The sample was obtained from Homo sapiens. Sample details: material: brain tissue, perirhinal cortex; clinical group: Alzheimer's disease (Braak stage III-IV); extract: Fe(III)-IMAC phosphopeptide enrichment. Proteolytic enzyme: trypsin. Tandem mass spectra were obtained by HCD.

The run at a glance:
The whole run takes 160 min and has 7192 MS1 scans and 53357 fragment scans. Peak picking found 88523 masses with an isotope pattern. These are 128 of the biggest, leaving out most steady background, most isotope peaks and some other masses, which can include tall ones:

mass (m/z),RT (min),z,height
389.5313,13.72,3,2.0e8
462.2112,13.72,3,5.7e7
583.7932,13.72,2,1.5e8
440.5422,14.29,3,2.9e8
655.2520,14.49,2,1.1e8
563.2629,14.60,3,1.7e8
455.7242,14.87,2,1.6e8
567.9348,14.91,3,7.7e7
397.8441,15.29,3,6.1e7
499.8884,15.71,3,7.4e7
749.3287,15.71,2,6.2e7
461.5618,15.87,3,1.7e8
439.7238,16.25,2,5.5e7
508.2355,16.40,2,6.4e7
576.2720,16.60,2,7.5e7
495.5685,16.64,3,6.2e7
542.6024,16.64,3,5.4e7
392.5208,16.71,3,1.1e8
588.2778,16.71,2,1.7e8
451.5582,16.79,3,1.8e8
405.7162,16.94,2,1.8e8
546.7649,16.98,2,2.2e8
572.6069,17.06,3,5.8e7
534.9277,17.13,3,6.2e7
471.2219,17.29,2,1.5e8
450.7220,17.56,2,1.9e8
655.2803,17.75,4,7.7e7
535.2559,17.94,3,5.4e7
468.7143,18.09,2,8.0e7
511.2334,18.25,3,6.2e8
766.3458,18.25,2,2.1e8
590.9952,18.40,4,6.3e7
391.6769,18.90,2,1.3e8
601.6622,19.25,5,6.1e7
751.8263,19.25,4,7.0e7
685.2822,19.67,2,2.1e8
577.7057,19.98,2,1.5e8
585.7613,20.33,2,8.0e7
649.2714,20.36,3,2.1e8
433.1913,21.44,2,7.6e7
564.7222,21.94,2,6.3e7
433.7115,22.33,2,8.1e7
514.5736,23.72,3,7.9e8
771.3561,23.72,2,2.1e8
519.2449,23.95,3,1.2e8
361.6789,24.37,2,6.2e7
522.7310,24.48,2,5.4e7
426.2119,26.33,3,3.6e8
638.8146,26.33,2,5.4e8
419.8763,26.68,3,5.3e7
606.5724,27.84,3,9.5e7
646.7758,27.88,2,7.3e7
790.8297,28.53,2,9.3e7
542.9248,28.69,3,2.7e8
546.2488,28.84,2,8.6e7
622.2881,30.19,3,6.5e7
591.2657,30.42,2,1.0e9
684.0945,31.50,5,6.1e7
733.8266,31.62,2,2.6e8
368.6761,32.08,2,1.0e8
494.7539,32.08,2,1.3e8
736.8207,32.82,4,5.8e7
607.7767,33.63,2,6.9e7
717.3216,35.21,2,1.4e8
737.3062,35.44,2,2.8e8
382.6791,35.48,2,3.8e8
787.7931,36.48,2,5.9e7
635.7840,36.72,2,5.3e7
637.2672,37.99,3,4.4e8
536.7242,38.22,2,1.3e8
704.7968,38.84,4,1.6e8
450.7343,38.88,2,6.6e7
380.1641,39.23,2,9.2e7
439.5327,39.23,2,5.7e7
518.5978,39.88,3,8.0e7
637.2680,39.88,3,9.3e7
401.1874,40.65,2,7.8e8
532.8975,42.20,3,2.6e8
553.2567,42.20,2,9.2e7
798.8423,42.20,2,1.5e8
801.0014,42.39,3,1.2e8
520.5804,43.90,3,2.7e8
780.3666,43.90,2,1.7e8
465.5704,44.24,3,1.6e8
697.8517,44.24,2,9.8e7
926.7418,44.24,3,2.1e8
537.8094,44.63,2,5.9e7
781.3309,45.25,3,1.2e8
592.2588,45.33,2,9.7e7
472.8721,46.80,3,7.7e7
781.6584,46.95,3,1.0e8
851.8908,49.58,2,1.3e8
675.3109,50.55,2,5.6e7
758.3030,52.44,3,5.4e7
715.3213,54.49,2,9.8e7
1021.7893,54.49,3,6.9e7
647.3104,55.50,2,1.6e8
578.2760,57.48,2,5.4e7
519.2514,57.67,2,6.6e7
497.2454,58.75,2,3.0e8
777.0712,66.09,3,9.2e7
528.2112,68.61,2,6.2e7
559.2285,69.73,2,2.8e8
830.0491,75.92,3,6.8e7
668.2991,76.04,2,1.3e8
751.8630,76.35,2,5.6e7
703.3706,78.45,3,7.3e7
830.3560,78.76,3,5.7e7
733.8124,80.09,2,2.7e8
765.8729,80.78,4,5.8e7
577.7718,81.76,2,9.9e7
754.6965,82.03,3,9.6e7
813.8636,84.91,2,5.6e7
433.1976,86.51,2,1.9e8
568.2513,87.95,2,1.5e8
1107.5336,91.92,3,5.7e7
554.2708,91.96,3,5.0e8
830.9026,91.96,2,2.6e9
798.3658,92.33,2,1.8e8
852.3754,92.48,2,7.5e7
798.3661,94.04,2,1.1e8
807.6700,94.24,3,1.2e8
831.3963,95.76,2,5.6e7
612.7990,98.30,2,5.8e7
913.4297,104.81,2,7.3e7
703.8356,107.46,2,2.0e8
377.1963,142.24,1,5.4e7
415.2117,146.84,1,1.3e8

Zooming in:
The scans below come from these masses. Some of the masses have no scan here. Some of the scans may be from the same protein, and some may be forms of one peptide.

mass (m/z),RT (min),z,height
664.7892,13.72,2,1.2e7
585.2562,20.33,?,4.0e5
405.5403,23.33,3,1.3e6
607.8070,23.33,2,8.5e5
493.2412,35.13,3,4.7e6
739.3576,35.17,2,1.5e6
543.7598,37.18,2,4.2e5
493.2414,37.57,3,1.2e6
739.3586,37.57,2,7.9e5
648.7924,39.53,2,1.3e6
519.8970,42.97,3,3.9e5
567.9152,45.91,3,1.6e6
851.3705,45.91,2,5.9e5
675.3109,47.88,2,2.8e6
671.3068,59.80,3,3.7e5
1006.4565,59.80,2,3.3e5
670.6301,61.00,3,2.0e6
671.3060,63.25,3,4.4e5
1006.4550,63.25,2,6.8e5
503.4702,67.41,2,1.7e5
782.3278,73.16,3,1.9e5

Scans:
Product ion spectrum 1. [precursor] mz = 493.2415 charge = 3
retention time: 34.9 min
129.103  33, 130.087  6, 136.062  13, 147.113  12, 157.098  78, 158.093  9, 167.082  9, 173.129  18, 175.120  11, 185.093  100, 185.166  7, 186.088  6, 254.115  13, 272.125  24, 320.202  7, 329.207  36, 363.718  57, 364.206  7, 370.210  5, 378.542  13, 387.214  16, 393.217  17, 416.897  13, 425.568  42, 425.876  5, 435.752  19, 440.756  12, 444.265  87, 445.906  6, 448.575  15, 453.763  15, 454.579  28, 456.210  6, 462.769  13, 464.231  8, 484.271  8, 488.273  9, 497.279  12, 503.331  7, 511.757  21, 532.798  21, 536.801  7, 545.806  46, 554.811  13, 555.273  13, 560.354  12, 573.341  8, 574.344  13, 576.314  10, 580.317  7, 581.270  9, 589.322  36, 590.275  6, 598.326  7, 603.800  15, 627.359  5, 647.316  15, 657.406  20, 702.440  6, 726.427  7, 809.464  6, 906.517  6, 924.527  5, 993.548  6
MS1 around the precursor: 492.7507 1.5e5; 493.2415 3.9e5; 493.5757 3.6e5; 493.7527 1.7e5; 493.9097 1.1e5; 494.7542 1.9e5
Explained peaks:
  147.11 y1
  503.33 y4
  560.35 y5
  657.41 y6
  329.21 y6^2+
  511.76 y9^2+
  555.27 y10^2+
  603.80 y11^2+
  647.32 y12^2+
  464.23 y13^3+
  185.09 b2
  272.13 b3
  456.21 b5
  129.10 y1-18
  130.09 y1-17
  320.20 y6-18^2+
  726.43 y7-98
  363.72 y7-98^2+
  924.53 y9-98
  462.77 y9-98^2+
  554.81 y11-98^2+
  598.33 y12-98^2+
  167.08 b2-18
  254.12 b3-18
  157.10 a2
Possible identities:
- SPSPSPTS[Phospho]PGSLRK (prob. 98%)

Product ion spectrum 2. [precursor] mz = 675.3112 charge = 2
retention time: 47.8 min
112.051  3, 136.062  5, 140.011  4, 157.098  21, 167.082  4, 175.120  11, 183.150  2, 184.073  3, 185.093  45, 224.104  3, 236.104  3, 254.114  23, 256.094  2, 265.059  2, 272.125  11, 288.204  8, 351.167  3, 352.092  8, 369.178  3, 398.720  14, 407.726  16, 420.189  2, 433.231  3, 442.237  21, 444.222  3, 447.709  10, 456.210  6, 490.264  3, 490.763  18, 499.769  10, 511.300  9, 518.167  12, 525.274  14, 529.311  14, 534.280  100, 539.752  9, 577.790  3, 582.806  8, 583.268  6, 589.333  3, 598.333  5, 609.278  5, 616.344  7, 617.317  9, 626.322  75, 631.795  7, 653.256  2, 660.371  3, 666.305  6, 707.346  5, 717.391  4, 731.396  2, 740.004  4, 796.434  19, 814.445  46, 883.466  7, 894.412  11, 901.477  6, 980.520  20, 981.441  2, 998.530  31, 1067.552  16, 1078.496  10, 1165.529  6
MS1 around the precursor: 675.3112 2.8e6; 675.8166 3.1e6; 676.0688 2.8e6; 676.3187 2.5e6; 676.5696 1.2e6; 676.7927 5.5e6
Compared with scan 1, the neutral mass is about 128.09 Da lighter. The peaks in common include that scan's b2 and b3. Moved by the same mass, divided by the ion's charge: that scan's y6 to 529.31 (y5 here), y11^2+ to 539.75 (y10^2+ here), y12^2+ to 583.27 (y11^2+ here).
Explained peaks:
  175.12 y1
  288.20 y2
  529.31 y5
  616.34 y6
  717.39 y7
  814.45 y8
  407.73 y8^2+
  981.44 y9
  1078.50 y10
  539.75 y10^2+
  1165.53 y11
  583.27 y11^2+
  631.80 y12^2+
  185.09 b2
  272.13 b3
  369.18 b4
  511.30 y5-18
  598.33 y6-18
  796.43 y8-18
  398.72 y8-18^2+
  883.47 y9-98
  442.24 y9-98^2+
  980.52 y10-98
  490.76 y10-98^2+
  1067.55 y11-98
  534.28 y11-98^2+
  582.81 y12-98^2+
  167.08 b2-18
  254.11 b3-18
  351.17 b4-18
  518.17 b5-18
  157.10 a2
  626.32 parent-98^2+
  666.31 parent-18^2+
  265.06 internal-PS[Phospho]
  352.09 internal-SPS[Phospho]
Possible identities:
- SPSPS[Phospho]PTSPGSLR (prob. 85%)
- SPSPSPTS[Phospho]PGSLR (prob. 5%)

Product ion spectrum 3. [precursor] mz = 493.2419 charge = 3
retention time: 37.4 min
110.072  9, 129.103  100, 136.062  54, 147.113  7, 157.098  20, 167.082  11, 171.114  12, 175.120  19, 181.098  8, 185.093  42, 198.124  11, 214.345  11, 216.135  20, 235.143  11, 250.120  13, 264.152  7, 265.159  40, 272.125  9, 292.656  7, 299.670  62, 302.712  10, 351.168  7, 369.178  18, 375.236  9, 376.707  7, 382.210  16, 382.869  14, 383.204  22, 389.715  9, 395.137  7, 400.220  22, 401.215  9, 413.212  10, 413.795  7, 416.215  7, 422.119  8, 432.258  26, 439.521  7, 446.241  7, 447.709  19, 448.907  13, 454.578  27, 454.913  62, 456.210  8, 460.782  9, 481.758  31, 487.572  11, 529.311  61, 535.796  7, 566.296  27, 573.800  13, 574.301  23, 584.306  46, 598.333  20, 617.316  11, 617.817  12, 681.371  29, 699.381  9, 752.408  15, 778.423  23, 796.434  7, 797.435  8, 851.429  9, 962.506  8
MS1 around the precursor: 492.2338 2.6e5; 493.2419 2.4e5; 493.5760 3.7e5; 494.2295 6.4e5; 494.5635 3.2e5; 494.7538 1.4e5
Compared with scan 2, this peptide measures about 128.10 Da heavier. The peaks in common include that scan's y1 and y5. Shifted by that mass: that scan's b3 to 400.22 (b4 here).
Explained peaks:
  175.12 y1
  375.24 y3
  432.26 y4
  529.31 y5
  265.16 y5^2+
  447.71 y8^2+
  216.14 b2
  157.10 b3^2+
  400.22 b4
  584.31 b6
  292.66 b6^2+
  598.33 y6-98
  299.67 y6-98^2+
  699.38 y7-98
  796.43 y8-98
  198.12 b2-18
  382.21 b4-18
  566.30 b6-18
  851.43 b9-98
  272.13 internal-SPS
  369.18 internal-SPSP
Possible identities:
- KSPSPSPTS[Phospho]PGSLR (prob. 98%)

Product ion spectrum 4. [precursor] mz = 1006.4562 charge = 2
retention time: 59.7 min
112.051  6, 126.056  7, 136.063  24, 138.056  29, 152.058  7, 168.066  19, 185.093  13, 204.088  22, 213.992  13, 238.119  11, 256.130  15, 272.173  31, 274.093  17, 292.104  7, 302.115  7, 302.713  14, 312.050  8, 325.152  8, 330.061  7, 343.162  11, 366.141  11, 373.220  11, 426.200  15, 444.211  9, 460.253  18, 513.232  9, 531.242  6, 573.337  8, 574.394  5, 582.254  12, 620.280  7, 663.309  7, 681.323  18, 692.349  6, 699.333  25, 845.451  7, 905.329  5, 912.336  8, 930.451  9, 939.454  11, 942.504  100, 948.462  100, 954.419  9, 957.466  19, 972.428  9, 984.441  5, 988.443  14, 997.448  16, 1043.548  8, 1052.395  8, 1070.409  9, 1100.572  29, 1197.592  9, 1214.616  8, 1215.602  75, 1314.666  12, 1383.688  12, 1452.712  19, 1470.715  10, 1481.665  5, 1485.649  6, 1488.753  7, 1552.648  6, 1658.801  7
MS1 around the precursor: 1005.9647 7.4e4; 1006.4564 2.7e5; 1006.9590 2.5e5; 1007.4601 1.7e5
Explained peaks:
  272.17 y2
  373.22 y3
  460.25 y4
  573.34 y5
  845.45 y8
  942.50 y9
  1043.55 y10
  1100.57 y11
  1215.60 y12
  1314.67 y13
  1481.67 y14
  185.09 b2
  256.13 b3
  343.16 b4
  444.21 b5
  531.24 b6
  912.34 b9
  1070.41 b11
  1552.65 b16
  1197.59 y12-18
  1383.69 y14-98
  692.35 y14-98^2+
  1470.72 y15-98
  1658.80 y17-98
  954.42 y19-17^2+
  238.12 b3-18
  325.15 b4-18
  426.20 b5-18
  513.23 b6-18
  699.33 b8-98
  972.43 b11-98
  1052.40 b11-18
  957.47 parent-98^2+
  997.45 parent-18^2+
Possible identities:
- SPASTSS[Phospho]VN[Deamidated]GTPGSQLSTPR (prob. 90%)

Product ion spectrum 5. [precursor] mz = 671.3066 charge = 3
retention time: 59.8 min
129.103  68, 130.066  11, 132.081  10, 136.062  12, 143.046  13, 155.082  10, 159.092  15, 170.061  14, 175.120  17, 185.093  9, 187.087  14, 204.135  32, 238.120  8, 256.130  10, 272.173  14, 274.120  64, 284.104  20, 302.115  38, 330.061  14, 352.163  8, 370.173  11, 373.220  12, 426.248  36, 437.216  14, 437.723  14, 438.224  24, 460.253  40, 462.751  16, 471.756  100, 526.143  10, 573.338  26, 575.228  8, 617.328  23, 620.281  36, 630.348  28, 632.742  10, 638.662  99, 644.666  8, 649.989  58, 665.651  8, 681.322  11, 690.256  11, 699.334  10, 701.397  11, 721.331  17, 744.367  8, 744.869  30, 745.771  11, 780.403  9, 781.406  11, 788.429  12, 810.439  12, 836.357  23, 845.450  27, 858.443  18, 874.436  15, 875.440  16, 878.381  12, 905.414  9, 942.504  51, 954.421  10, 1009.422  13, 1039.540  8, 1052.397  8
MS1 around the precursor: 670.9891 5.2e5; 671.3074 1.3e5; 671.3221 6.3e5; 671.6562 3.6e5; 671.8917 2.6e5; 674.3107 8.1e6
Same neutral mass as scan 4, in a different charge state and at about the same time. A modification may sit on another residue here, which would move the fragments between the two sites. Recurring here: that scan's b2, b3, y2, y3, y4, y5, y8 and y9.
Explained peaks:
  175.12 y1
  272.17 y2
  373.22 y3
  460.25 y4
  573.34 y5
  701.40 y6
  788.43 y7
  845.45 y8
  942.50 y9
  471.76 y9^2+
  744.87 y15^2+
  185.09 b2
  256.13 b3
  462.75 y9-18^2+
  905.41 y18-18^2+
  954.42 y19-17^2+
  238.12 b3-18
  699.33 b8-98
  1052.40 b11-18
  370.17 internal-PGSQ
Possible identities:
- SPAST[Phospho]SSVN[Deamidated]GTPGSQLSTPR (prob. 85%)

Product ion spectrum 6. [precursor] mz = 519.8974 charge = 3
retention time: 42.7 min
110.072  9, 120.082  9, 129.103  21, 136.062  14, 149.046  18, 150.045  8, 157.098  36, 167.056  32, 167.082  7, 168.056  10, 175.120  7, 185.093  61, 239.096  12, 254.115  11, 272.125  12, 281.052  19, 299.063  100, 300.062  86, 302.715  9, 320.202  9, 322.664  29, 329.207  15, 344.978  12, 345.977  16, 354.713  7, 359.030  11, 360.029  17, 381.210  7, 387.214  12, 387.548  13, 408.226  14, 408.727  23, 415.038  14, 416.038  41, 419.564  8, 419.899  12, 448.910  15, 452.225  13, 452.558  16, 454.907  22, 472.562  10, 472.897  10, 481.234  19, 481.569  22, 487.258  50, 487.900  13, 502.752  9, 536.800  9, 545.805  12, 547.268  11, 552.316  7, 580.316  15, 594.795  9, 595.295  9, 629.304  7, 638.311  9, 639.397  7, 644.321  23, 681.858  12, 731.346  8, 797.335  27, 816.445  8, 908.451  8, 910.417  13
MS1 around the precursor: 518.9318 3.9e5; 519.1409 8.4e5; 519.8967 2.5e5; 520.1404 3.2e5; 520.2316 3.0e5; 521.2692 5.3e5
Explained peaks:
  185.09 b2
  272.13 b3
  129.10 y1-18
  639.40 y6-98
  320.20 y6-98^2+
  502.75 y9-98^2+
  594.80 y11-98^2+
  638.31 y12-98^2+
  167.08 b2-18
  254.12 b3-18
  157.10 a2
  595.30 y11-98^2+ 13C
Possible identities:
- SPSPSPTS[Phospho]PGS[Phospho]LRK (prob. 45%)
- SPSPSPT[Phospho]S[Phospho]PGSLRK (prob. 20%)
- SPSPS[Phospho]PTS[Phospho]PGSLRK (prob. 10%)
- SPSPSPT[Phospho]SPGS[Phospho]LRK (prob. 5%)

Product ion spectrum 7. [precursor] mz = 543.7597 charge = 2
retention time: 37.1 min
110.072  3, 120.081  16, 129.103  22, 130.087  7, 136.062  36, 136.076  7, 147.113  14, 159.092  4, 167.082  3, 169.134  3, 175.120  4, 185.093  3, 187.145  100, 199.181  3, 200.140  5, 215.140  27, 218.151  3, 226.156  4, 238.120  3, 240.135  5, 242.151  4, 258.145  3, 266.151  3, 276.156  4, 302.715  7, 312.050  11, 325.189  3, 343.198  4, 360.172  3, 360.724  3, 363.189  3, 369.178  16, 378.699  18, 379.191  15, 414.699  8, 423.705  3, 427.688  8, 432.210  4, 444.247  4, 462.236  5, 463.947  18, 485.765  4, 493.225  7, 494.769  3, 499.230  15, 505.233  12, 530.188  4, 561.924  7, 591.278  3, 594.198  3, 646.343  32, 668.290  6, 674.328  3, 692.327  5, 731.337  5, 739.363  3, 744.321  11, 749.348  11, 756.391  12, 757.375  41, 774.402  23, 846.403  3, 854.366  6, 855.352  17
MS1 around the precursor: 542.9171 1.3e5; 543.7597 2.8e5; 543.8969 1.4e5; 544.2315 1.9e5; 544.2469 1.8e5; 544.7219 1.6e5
Explained peaks:
  147.11 y1
  276.16 y2
  363.19 y3
  530.19 y4
  744.32 y6
  215.14 b2
  343.20 b3
  444.25 b4
  129.10 y1-18
  130.09 y1-17
  258.15 y2-18
  432.21 y4-98
  646.34 y6-98
  774.40 y7-98
  854.37 y7-18
  855.35 y7-17
  427.69 y7-18^2+
  325.19 b3-18
  187.15 a2
  494.77 parent-98^2+
  242.15 internal-LQ
Possible identities:
- TLQTLS[Phospho]SEK (prob. 95%)

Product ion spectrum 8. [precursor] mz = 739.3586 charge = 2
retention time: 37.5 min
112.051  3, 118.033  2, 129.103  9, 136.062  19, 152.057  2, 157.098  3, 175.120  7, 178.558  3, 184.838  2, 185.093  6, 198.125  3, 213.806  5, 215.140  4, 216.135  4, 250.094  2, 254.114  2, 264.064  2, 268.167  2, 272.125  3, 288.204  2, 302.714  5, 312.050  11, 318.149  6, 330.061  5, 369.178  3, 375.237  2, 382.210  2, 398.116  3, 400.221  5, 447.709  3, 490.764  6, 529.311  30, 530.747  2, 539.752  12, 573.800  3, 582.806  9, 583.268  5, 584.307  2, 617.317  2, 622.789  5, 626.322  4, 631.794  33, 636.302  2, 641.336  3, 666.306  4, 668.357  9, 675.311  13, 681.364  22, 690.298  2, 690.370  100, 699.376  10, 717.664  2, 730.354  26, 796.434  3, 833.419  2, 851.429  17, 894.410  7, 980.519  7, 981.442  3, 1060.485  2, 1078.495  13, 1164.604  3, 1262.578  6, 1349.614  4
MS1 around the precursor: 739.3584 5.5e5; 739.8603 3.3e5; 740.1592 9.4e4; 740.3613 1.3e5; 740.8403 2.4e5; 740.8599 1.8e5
Same neutral mass as scan 3, in a different charge state and at about the same time. Shared peaks include scan 3's b2, b4, b6, y1, y3, y5 and y8^2+.
Explained peaks:
  175.12 y1
  288.20 y2
  375.24 y3
  529.31 y5
  894.41 y8
  447.71 y8^2+
  981.44 y9
  1078.50 y10
  539.75 y10^2+
  583.27 y11^2+
  1262.58 y12
  631.79 y12^2+
  1349.61 y13
  675.31 y13^2+
  216.14 b2
  400.22 b4
  584.31 b6
  681.36 b7
  699.38 y7-98
  796.43 y8-98
  980.52 y10-98
  1060.49 y10-18
  490.76 y10-98^2+
  530.75 y10-18^2+
  1164.60 y12-98
  582.81 y12-98^2+
  622.79 y12-18^2+
  626.32 y13-98^2+
  666.31 y13-18^2+
  198.13 b2-18
  382.21 b4-18
  851.43 b9-98
  690.37 parent-98^2+
  730.35 parent-18^2+
  157.10 internal-SP-28
  185.09 internal-SP
  254.11 internal-SPS-18
  272.13 internal-SPS
  369.18 internal-SPSP
Possible identities:
- KSPSPSPTS[Phospho]PGSLR (prob. 90%)
- KSPSPSPT[Phospho]SPGSLR (prob. 5%)

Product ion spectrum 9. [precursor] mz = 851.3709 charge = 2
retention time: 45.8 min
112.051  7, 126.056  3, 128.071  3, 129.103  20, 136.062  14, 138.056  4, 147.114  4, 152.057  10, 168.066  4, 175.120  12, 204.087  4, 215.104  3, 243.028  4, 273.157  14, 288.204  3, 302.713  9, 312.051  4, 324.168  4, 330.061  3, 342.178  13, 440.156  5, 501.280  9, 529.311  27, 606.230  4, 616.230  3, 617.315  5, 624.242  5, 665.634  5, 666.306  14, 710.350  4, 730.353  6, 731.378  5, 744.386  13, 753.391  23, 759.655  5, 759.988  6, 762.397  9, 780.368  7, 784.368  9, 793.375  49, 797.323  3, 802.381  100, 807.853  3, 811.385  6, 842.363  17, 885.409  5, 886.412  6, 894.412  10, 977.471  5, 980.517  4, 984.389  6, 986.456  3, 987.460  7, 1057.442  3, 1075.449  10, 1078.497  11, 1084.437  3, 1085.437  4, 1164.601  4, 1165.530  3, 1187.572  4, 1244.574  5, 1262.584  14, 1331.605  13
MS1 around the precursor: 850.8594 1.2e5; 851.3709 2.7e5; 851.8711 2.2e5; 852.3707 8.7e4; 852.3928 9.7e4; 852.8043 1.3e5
Compared with scan 3, the neutral mass is about 224.02 Da heavier. The peaks in common include scan 3's y1 and y5. Shifted by that mass: that scan's b2 to 440.16 (b4 here), b4 to 624.24 (b6 here).
Explained peaks:
  175.12 y1
  288.20 y2
  529.31 y5
  894.41 y8
  1078.50 y10
  1165.53 y11
  1262.58 y12
  807.85 y15^2+
  273.16 b3
  440.16 b4
  624.24 b6
  980.52 y10-98
  1164.60 y12-98
  1244.57 y12-18
  1331.61 y13-98
  666.31 y13-98^2+
  730.35 y14-98^2+
  342.18 b4-98
  606.23 b6-18
  710.35 b8-98
  1075.45 b11-98
  802.38 parent-98^2+
  842.36 parent-18^2+
Possible identities:
- SGKS[Phospho]PSPSPTS[Phospho]PGSLR (prob. 90%)
- SGKS[Phospho]PSPSPT[Phospho]SPGSLR (prob. 5%)

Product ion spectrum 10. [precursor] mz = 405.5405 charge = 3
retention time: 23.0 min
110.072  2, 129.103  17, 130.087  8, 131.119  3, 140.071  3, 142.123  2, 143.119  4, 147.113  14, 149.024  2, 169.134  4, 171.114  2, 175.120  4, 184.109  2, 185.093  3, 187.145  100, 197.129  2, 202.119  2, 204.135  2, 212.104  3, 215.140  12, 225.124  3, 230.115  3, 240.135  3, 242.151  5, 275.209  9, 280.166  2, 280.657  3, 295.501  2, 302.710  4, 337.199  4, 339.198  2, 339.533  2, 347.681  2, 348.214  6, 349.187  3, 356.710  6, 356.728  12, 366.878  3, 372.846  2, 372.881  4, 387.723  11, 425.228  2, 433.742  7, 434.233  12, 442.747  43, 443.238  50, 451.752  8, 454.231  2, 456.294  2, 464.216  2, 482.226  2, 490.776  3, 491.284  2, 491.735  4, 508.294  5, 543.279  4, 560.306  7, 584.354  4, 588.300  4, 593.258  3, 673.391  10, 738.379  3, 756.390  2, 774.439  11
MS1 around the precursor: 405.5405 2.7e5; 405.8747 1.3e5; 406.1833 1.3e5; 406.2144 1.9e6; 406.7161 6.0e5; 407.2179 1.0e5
Relative to scan 7, the neutral mass is about 128.09 Da heavier. Recurring here: that scan's b2 and y1. Moved by the same mass: scan 7's y3 to 491.28 (y4 here).
Explained peaks:
  147.11 y1
  275.21 y2
  491.28 y4
  215.14 b2
  129.10 y1-18
  130.09 y1-17
  560.31 y5-98
  280.66 y5-98^2+
  673.39 y6-98
  337.20 y6-98^2+
  774.44 y7-98
  387.72 y7-98^2+
  451.75 y8-98^2+
  491.74 y8-18^2+
  508.29 y9-98^2+
  197.13 b2-18
  187.15 a2
  372.88 parent-98^3+
  202.12 internal-QT-28
  212.10 internal-QT-18
  230.12 internal-QT
  242.15 internal-LQ
Possible identities:
- TLQTLS[Phospho]SEKK (prob. 95%)

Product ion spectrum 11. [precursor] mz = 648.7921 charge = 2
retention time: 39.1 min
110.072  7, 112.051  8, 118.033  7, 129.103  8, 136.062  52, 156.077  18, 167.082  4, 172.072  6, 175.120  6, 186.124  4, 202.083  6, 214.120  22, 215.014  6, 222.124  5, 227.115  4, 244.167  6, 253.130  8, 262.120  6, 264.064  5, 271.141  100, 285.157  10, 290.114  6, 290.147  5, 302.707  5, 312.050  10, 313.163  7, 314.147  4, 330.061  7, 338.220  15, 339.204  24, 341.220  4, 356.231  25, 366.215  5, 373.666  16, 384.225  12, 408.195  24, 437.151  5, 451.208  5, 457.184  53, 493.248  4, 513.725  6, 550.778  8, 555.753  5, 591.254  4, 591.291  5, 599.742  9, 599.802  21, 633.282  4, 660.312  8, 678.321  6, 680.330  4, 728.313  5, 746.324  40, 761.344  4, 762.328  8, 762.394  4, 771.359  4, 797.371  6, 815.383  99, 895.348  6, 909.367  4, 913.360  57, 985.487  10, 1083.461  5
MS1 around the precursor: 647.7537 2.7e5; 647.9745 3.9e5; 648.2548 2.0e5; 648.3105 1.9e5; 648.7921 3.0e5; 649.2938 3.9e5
Explained peaks:
  156.08 y1
  227.12 y2
  314.15 y3
  451.21 y4
  913.36 y8
  457.18 y8^2+
  513.73 y9^2+
  1083.46 y10
  214.12 b2
  271.14 b3
  384.23 b4
  815.38 y8-98
  895.35 y8-18
  408.20 y8-98^2+
  985.49 y10-98
  493.25 y10-98^2+
  253.13 b3-18
  366.22 b4-18
  186.12 a2
  356.23 a4
  599.80 parent-98^2+
  172.07 internal-NG
  285.16 internal-NGL
  110.07 imm(H)
Possible identities:
- VNGLPS[Phospho]PTHSAH (prob. 60%)
- VNGLPSPT[Phospho]HSAH (prob. 40%)

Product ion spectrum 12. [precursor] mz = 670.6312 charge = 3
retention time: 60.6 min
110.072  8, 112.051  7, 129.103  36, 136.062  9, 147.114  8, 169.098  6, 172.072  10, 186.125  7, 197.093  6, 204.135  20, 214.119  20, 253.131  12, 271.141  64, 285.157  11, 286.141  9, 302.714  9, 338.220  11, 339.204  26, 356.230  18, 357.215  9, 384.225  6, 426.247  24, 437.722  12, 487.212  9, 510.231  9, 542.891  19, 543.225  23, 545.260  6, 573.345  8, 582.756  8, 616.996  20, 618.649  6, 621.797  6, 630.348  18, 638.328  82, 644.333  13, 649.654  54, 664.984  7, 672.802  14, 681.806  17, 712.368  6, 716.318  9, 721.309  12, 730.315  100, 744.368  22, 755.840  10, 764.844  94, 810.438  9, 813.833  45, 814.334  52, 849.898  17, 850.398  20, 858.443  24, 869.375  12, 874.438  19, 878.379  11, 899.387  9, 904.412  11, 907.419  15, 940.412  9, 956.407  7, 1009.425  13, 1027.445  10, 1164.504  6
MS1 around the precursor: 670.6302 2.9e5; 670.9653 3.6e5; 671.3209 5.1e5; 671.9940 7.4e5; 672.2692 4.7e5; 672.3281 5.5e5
Explained peaks:
  869.38 y6
  940.41 y7
  1027.45 y8
  1164.50 y9
  582.76 y9^2+
  681.81 y11^2+
  813.83 y13^2+
  214.12 b2
  271.14 b3
  384.23 b4
  672.80 y11-18^2+
  716.32 y12-98^2+
  764.84 y13-98^2+
  849.90 y15-98^2+
  197.09 b2-17
  253.13 b3-18
  186.13 a2
  356.23 a4
  285.16 internal-NGL
  110.07 imm(H)
  814.33 y13^2+ 13C
  850.40 y15-98^2+ 13C
Possible identities:
- VNGLPS[Phospho]PTHSAHC[Carbamidomethyl]SFYR (prob. 90%)
- VNGLPSPT[Phospho]HSAHC[Carbamidomethyl]SFYR (prob. 10%)

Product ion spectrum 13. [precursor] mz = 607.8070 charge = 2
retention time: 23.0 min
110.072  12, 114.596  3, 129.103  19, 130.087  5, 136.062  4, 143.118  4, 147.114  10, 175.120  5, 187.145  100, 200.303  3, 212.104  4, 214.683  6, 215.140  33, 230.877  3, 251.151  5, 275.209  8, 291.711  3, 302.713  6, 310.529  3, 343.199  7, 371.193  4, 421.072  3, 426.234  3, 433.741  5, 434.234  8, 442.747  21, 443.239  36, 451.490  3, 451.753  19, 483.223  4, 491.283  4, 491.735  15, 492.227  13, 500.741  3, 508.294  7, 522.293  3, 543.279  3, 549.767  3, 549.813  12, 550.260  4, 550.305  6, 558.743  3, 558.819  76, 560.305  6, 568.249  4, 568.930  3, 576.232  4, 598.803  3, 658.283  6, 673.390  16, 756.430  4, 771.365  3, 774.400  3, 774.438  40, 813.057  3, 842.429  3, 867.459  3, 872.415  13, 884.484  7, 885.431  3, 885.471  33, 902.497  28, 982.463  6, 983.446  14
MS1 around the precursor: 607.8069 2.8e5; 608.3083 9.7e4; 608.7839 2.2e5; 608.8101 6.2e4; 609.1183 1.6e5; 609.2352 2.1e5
Same neutral mass as scan 10, in a different charge state and at about the same time. Shared peaks include scan 10's b2, y1, y2 and y4.
Explained peaks:
  147.11 y1
  275.21 y2
  491.28 y4
  658.28 y5
  771.37 y6
  872.42 y7
  500.74 y8^2+
  215.14 b2
  343.20 b3
  129.10 y1-18
  130.09 y1-17
  560.31 y5-98
  673.39 y6-98
  774.44 y7-98
  902.50 y8-98
  982.46 y8-18
  983.45 y8-17
  451.75 y8-98^2+
  491.74 y8-18^2+
  492.23 y8-17^2+
  508.29 y9-98^2+
  426.23 b4-18
  842.43 b8-98
  187.15 a2
  558.82 parent-98^2+
  598.80 parent-18^2+
Possible identities:
- TLQTLS[Phospho]SEKK (prob. 95%)
- TLQTLSS[Phospho]EKK (prob. 5%)

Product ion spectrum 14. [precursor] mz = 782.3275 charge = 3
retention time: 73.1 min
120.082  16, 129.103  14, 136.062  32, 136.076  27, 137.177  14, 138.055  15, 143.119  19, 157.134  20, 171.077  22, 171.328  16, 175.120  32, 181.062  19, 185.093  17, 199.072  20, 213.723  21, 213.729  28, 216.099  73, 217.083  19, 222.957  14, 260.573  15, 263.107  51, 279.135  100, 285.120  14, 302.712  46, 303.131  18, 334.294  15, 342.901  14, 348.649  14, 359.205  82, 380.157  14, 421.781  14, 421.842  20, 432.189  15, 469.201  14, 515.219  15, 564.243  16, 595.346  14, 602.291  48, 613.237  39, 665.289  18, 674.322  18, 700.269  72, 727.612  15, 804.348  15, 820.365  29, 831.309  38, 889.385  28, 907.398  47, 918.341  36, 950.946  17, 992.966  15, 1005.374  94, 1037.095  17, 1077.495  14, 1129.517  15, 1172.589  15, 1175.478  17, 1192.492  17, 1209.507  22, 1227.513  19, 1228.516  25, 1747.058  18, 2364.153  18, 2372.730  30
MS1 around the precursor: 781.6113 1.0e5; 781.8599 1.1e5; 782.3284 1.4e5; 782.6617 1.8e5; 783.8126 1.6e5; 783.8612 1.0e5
Explained peaks:
  175.12 y1
  359.21 y3
  613.24 y5
  700.27 y6
  831.31 y7
  918.34 y8
  1005.37 y9
  1175.48 y11
  216.10 b2
  303.13 b3
  564.24 b5
  665.29 b6
  1227.51 b12
  602.29 y6-98
  820.37 y8-98
  907.40 y9-98
  1077.50 y11-98
  199.07 b2-17
  285.12 b3-18
  432.19 b4-18
  1209.51 b12-18
  185.09 internal-PS
  217.08 internal-TD
  120.08 imm(F)
  1228.52 b12 13C
Possible identities:
- SQSFNTDTTTSGISSMSSS[Phospho]PSR (prob. 85%)
- SQSFNTDTTTSGISSMSS[Phospho]SPSR (prob. 10%)

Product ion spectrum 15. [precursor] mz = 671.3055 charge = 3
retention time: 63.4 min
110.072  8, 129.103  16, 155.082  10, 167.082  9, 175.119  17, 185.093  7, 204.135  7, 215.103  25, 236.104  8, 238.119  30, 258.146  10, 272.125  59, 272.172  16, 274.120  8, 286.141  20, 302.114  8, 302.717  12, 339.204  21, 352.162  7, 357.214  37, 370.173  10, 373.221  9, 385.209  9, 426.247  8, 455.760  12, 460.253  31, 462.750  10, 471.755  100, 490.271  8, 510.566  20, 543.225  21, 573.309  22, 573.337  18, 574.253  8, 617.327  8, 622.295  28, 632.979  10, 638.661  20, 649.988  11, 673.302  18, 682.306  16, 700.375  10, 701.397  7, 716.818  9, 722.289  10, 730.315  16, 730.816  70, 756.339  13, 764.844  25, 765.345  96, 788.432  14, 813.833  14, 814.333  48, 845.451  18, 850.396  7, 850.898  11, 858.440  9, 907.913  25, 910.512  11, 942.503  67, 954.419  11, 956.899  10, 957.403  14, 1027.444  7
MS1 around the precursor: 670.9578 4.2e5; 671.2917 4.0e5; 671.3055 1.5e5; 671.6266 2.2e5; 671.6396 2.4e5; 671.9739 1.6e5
Same neutral mass as scan 4, in a different charge state, but 4 min later. A modification may sit on another residue here, which would move the fragments between the two sites. Shared peaks include that scan's y2, y3, y4, y5, y8 and y9.
Explained peaks:
  175.12 y1
  272.17 y2
  373.22 y3
  460.25 y4
  573.34 y5
  701.40 y6
  788.43 y7
  845.45 y8
  942.50 y9
  471.76 y9^2+
  462.75 y9-18^2+
  167.08 b2-98
  238.12 b3-98
  272.13 internal-VN[Deamidated]G
  286.14 internal-STP
  370.17 internal-PGSQ
Possible identities:
- S[Phospho]PASTSSVN[Deamidated]GTPGSQLSTPR (prob. 90%)

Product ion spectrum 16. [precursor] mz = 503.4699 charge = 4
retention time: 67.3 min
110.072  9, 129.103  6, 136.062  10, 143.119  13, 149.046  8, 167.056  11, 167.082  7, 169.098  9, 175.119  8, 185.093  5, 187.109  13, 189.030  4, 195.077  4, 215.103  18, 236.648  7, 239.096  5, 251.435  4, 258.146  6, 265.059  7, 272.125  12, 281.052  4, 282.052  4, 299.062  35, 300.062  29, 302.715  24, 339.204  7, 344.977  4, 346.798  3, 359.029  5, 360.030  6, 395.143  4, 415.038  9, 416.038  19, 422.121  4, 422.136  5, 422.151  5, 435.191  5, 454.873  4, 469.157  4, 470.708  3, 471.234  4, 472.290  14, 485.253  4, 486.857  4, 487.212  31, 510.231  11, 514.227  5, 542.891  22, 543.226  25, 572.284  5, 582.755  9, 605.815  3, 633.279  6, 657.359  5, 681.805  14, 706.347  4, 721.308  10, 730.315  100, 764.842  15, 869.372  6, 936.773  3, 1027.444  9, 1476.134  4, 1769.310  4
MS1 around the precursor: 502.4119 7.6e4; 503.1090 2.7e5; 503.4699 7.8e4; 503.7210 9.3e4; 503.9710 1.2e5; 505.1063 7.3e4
Relative to scan 12, the neutral mass is about 0.98 Da heavier. Shared peaks include that scan's y6, y8, y9^2+ and y11^2+. Moved by the same mass: that scan's b2 to 215.10, b3 to 272.13.
Explained peaks:
  175.12 y1
  485.25 y3
  572.28 y4
  869.37 y6
  435.19 y6^2+
  470.71 y7^2+
  1027.44 y8
  514.23 y8^2+
  582.76 y9^2+
  633.28 y10^2+
  681.81 y11^2+
  454.87 y11^3+
  542.89 y13^3+
  215.10 b2
  272.13 b3
  764.84 y13-98^2+
  187.11 a2
  110.07 imm(H)
  543.23 y13^3+ 13C
Possible identities:
- VN[Deamidated]GLPS[Phospho]PTHSAHC[Carbamidomethyl]SFYR (prob. 90%)

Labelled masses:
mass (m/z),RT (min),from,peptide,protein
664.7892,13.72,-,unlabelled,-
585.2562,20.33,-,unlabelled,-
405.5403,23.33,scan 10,TLQTLS[Phospho]SEKK,DCLK1
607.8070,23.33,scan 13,TLQTLS[Phospho]SEKK (site uncertain),DCLK1
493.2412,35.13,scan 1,SPSPSPTS[Phospho]PGSLRK,DCLK1
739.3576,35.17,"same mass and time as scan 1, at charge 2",SPSPSPTS[Phospho]PGSLRK,DCLK1
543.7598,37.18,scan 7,TLQTLS[Phospho]SEK,DCLK1
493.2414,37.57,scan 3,KSPSPSPTS[Phospho]PGSLR,DCLK1
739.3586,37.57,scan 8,KSPSPSPTS[Phospho]PGSLR (site uncertain),DCLK1
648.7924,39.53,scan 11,VNGLPS[Phospho]PTHSAH (site uncertain),DCLK1
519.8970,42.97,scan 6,SPSPSPTS[Phospho]PGS[Phospho]LRK (only a guess),"DCLK1, if the peptide is right"
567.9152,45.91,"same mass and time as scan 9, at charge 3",SGKS[Phospho]PSPSPTS[Phospho]PGSLR (site uncertain),DCLK1
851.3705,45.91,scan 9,SGKS[Phospho]PSPSPTS[Phospho]PGSLR (site uncertain),DCLK1
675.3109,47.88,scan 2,SPSPS[Phospho]PTSPGSLR (site uncertain),DCLK1
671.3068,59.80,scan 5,SPAST[Phospho]SSVN[Deamidated]GTPGSQLSTPR,DCLK1
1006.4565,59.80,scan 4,SPASTSS[Phospho]VN[Deamidated]GTPGSQLSTPR,DCLK1
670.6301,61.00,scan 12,VNGLPS[Phospho]PTHSAHC[Carbamidomethyl]SFYR (site uncertain),DCLK1
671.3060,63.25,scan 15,S[Phospho]PASTSSVN[Deamidated]GTPGSQLSTPR,DCLK1
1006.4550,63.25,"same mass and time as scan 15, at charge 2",S[Phospho]PASTSSVN[Deamidated]GTPGSQLSTPR,DCLK1
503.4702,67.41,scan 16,VN[Deamidated]GLPS[Phospho]PTHSAHC[Carbamidomethyl]SFYR,DCLK1
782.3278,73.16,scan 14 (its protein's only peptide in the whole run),SQSFNTDTTTSGISSMSSS[Phospho]PSR (site uncertain),RICTOR (rests on one peptide)

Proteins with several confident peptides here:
- Scans 1, 2, 3, 4, 5, 7, 8, 9, 10, 11, 12, 13, 15 and 16: 9 peptides of Serine/threonine-protein kinase DCLK1 (DCLK1, O15075). These scans cover residues 27-43, 46-55 and 307-343 of its 740 residues. Scan 6 may belong here too.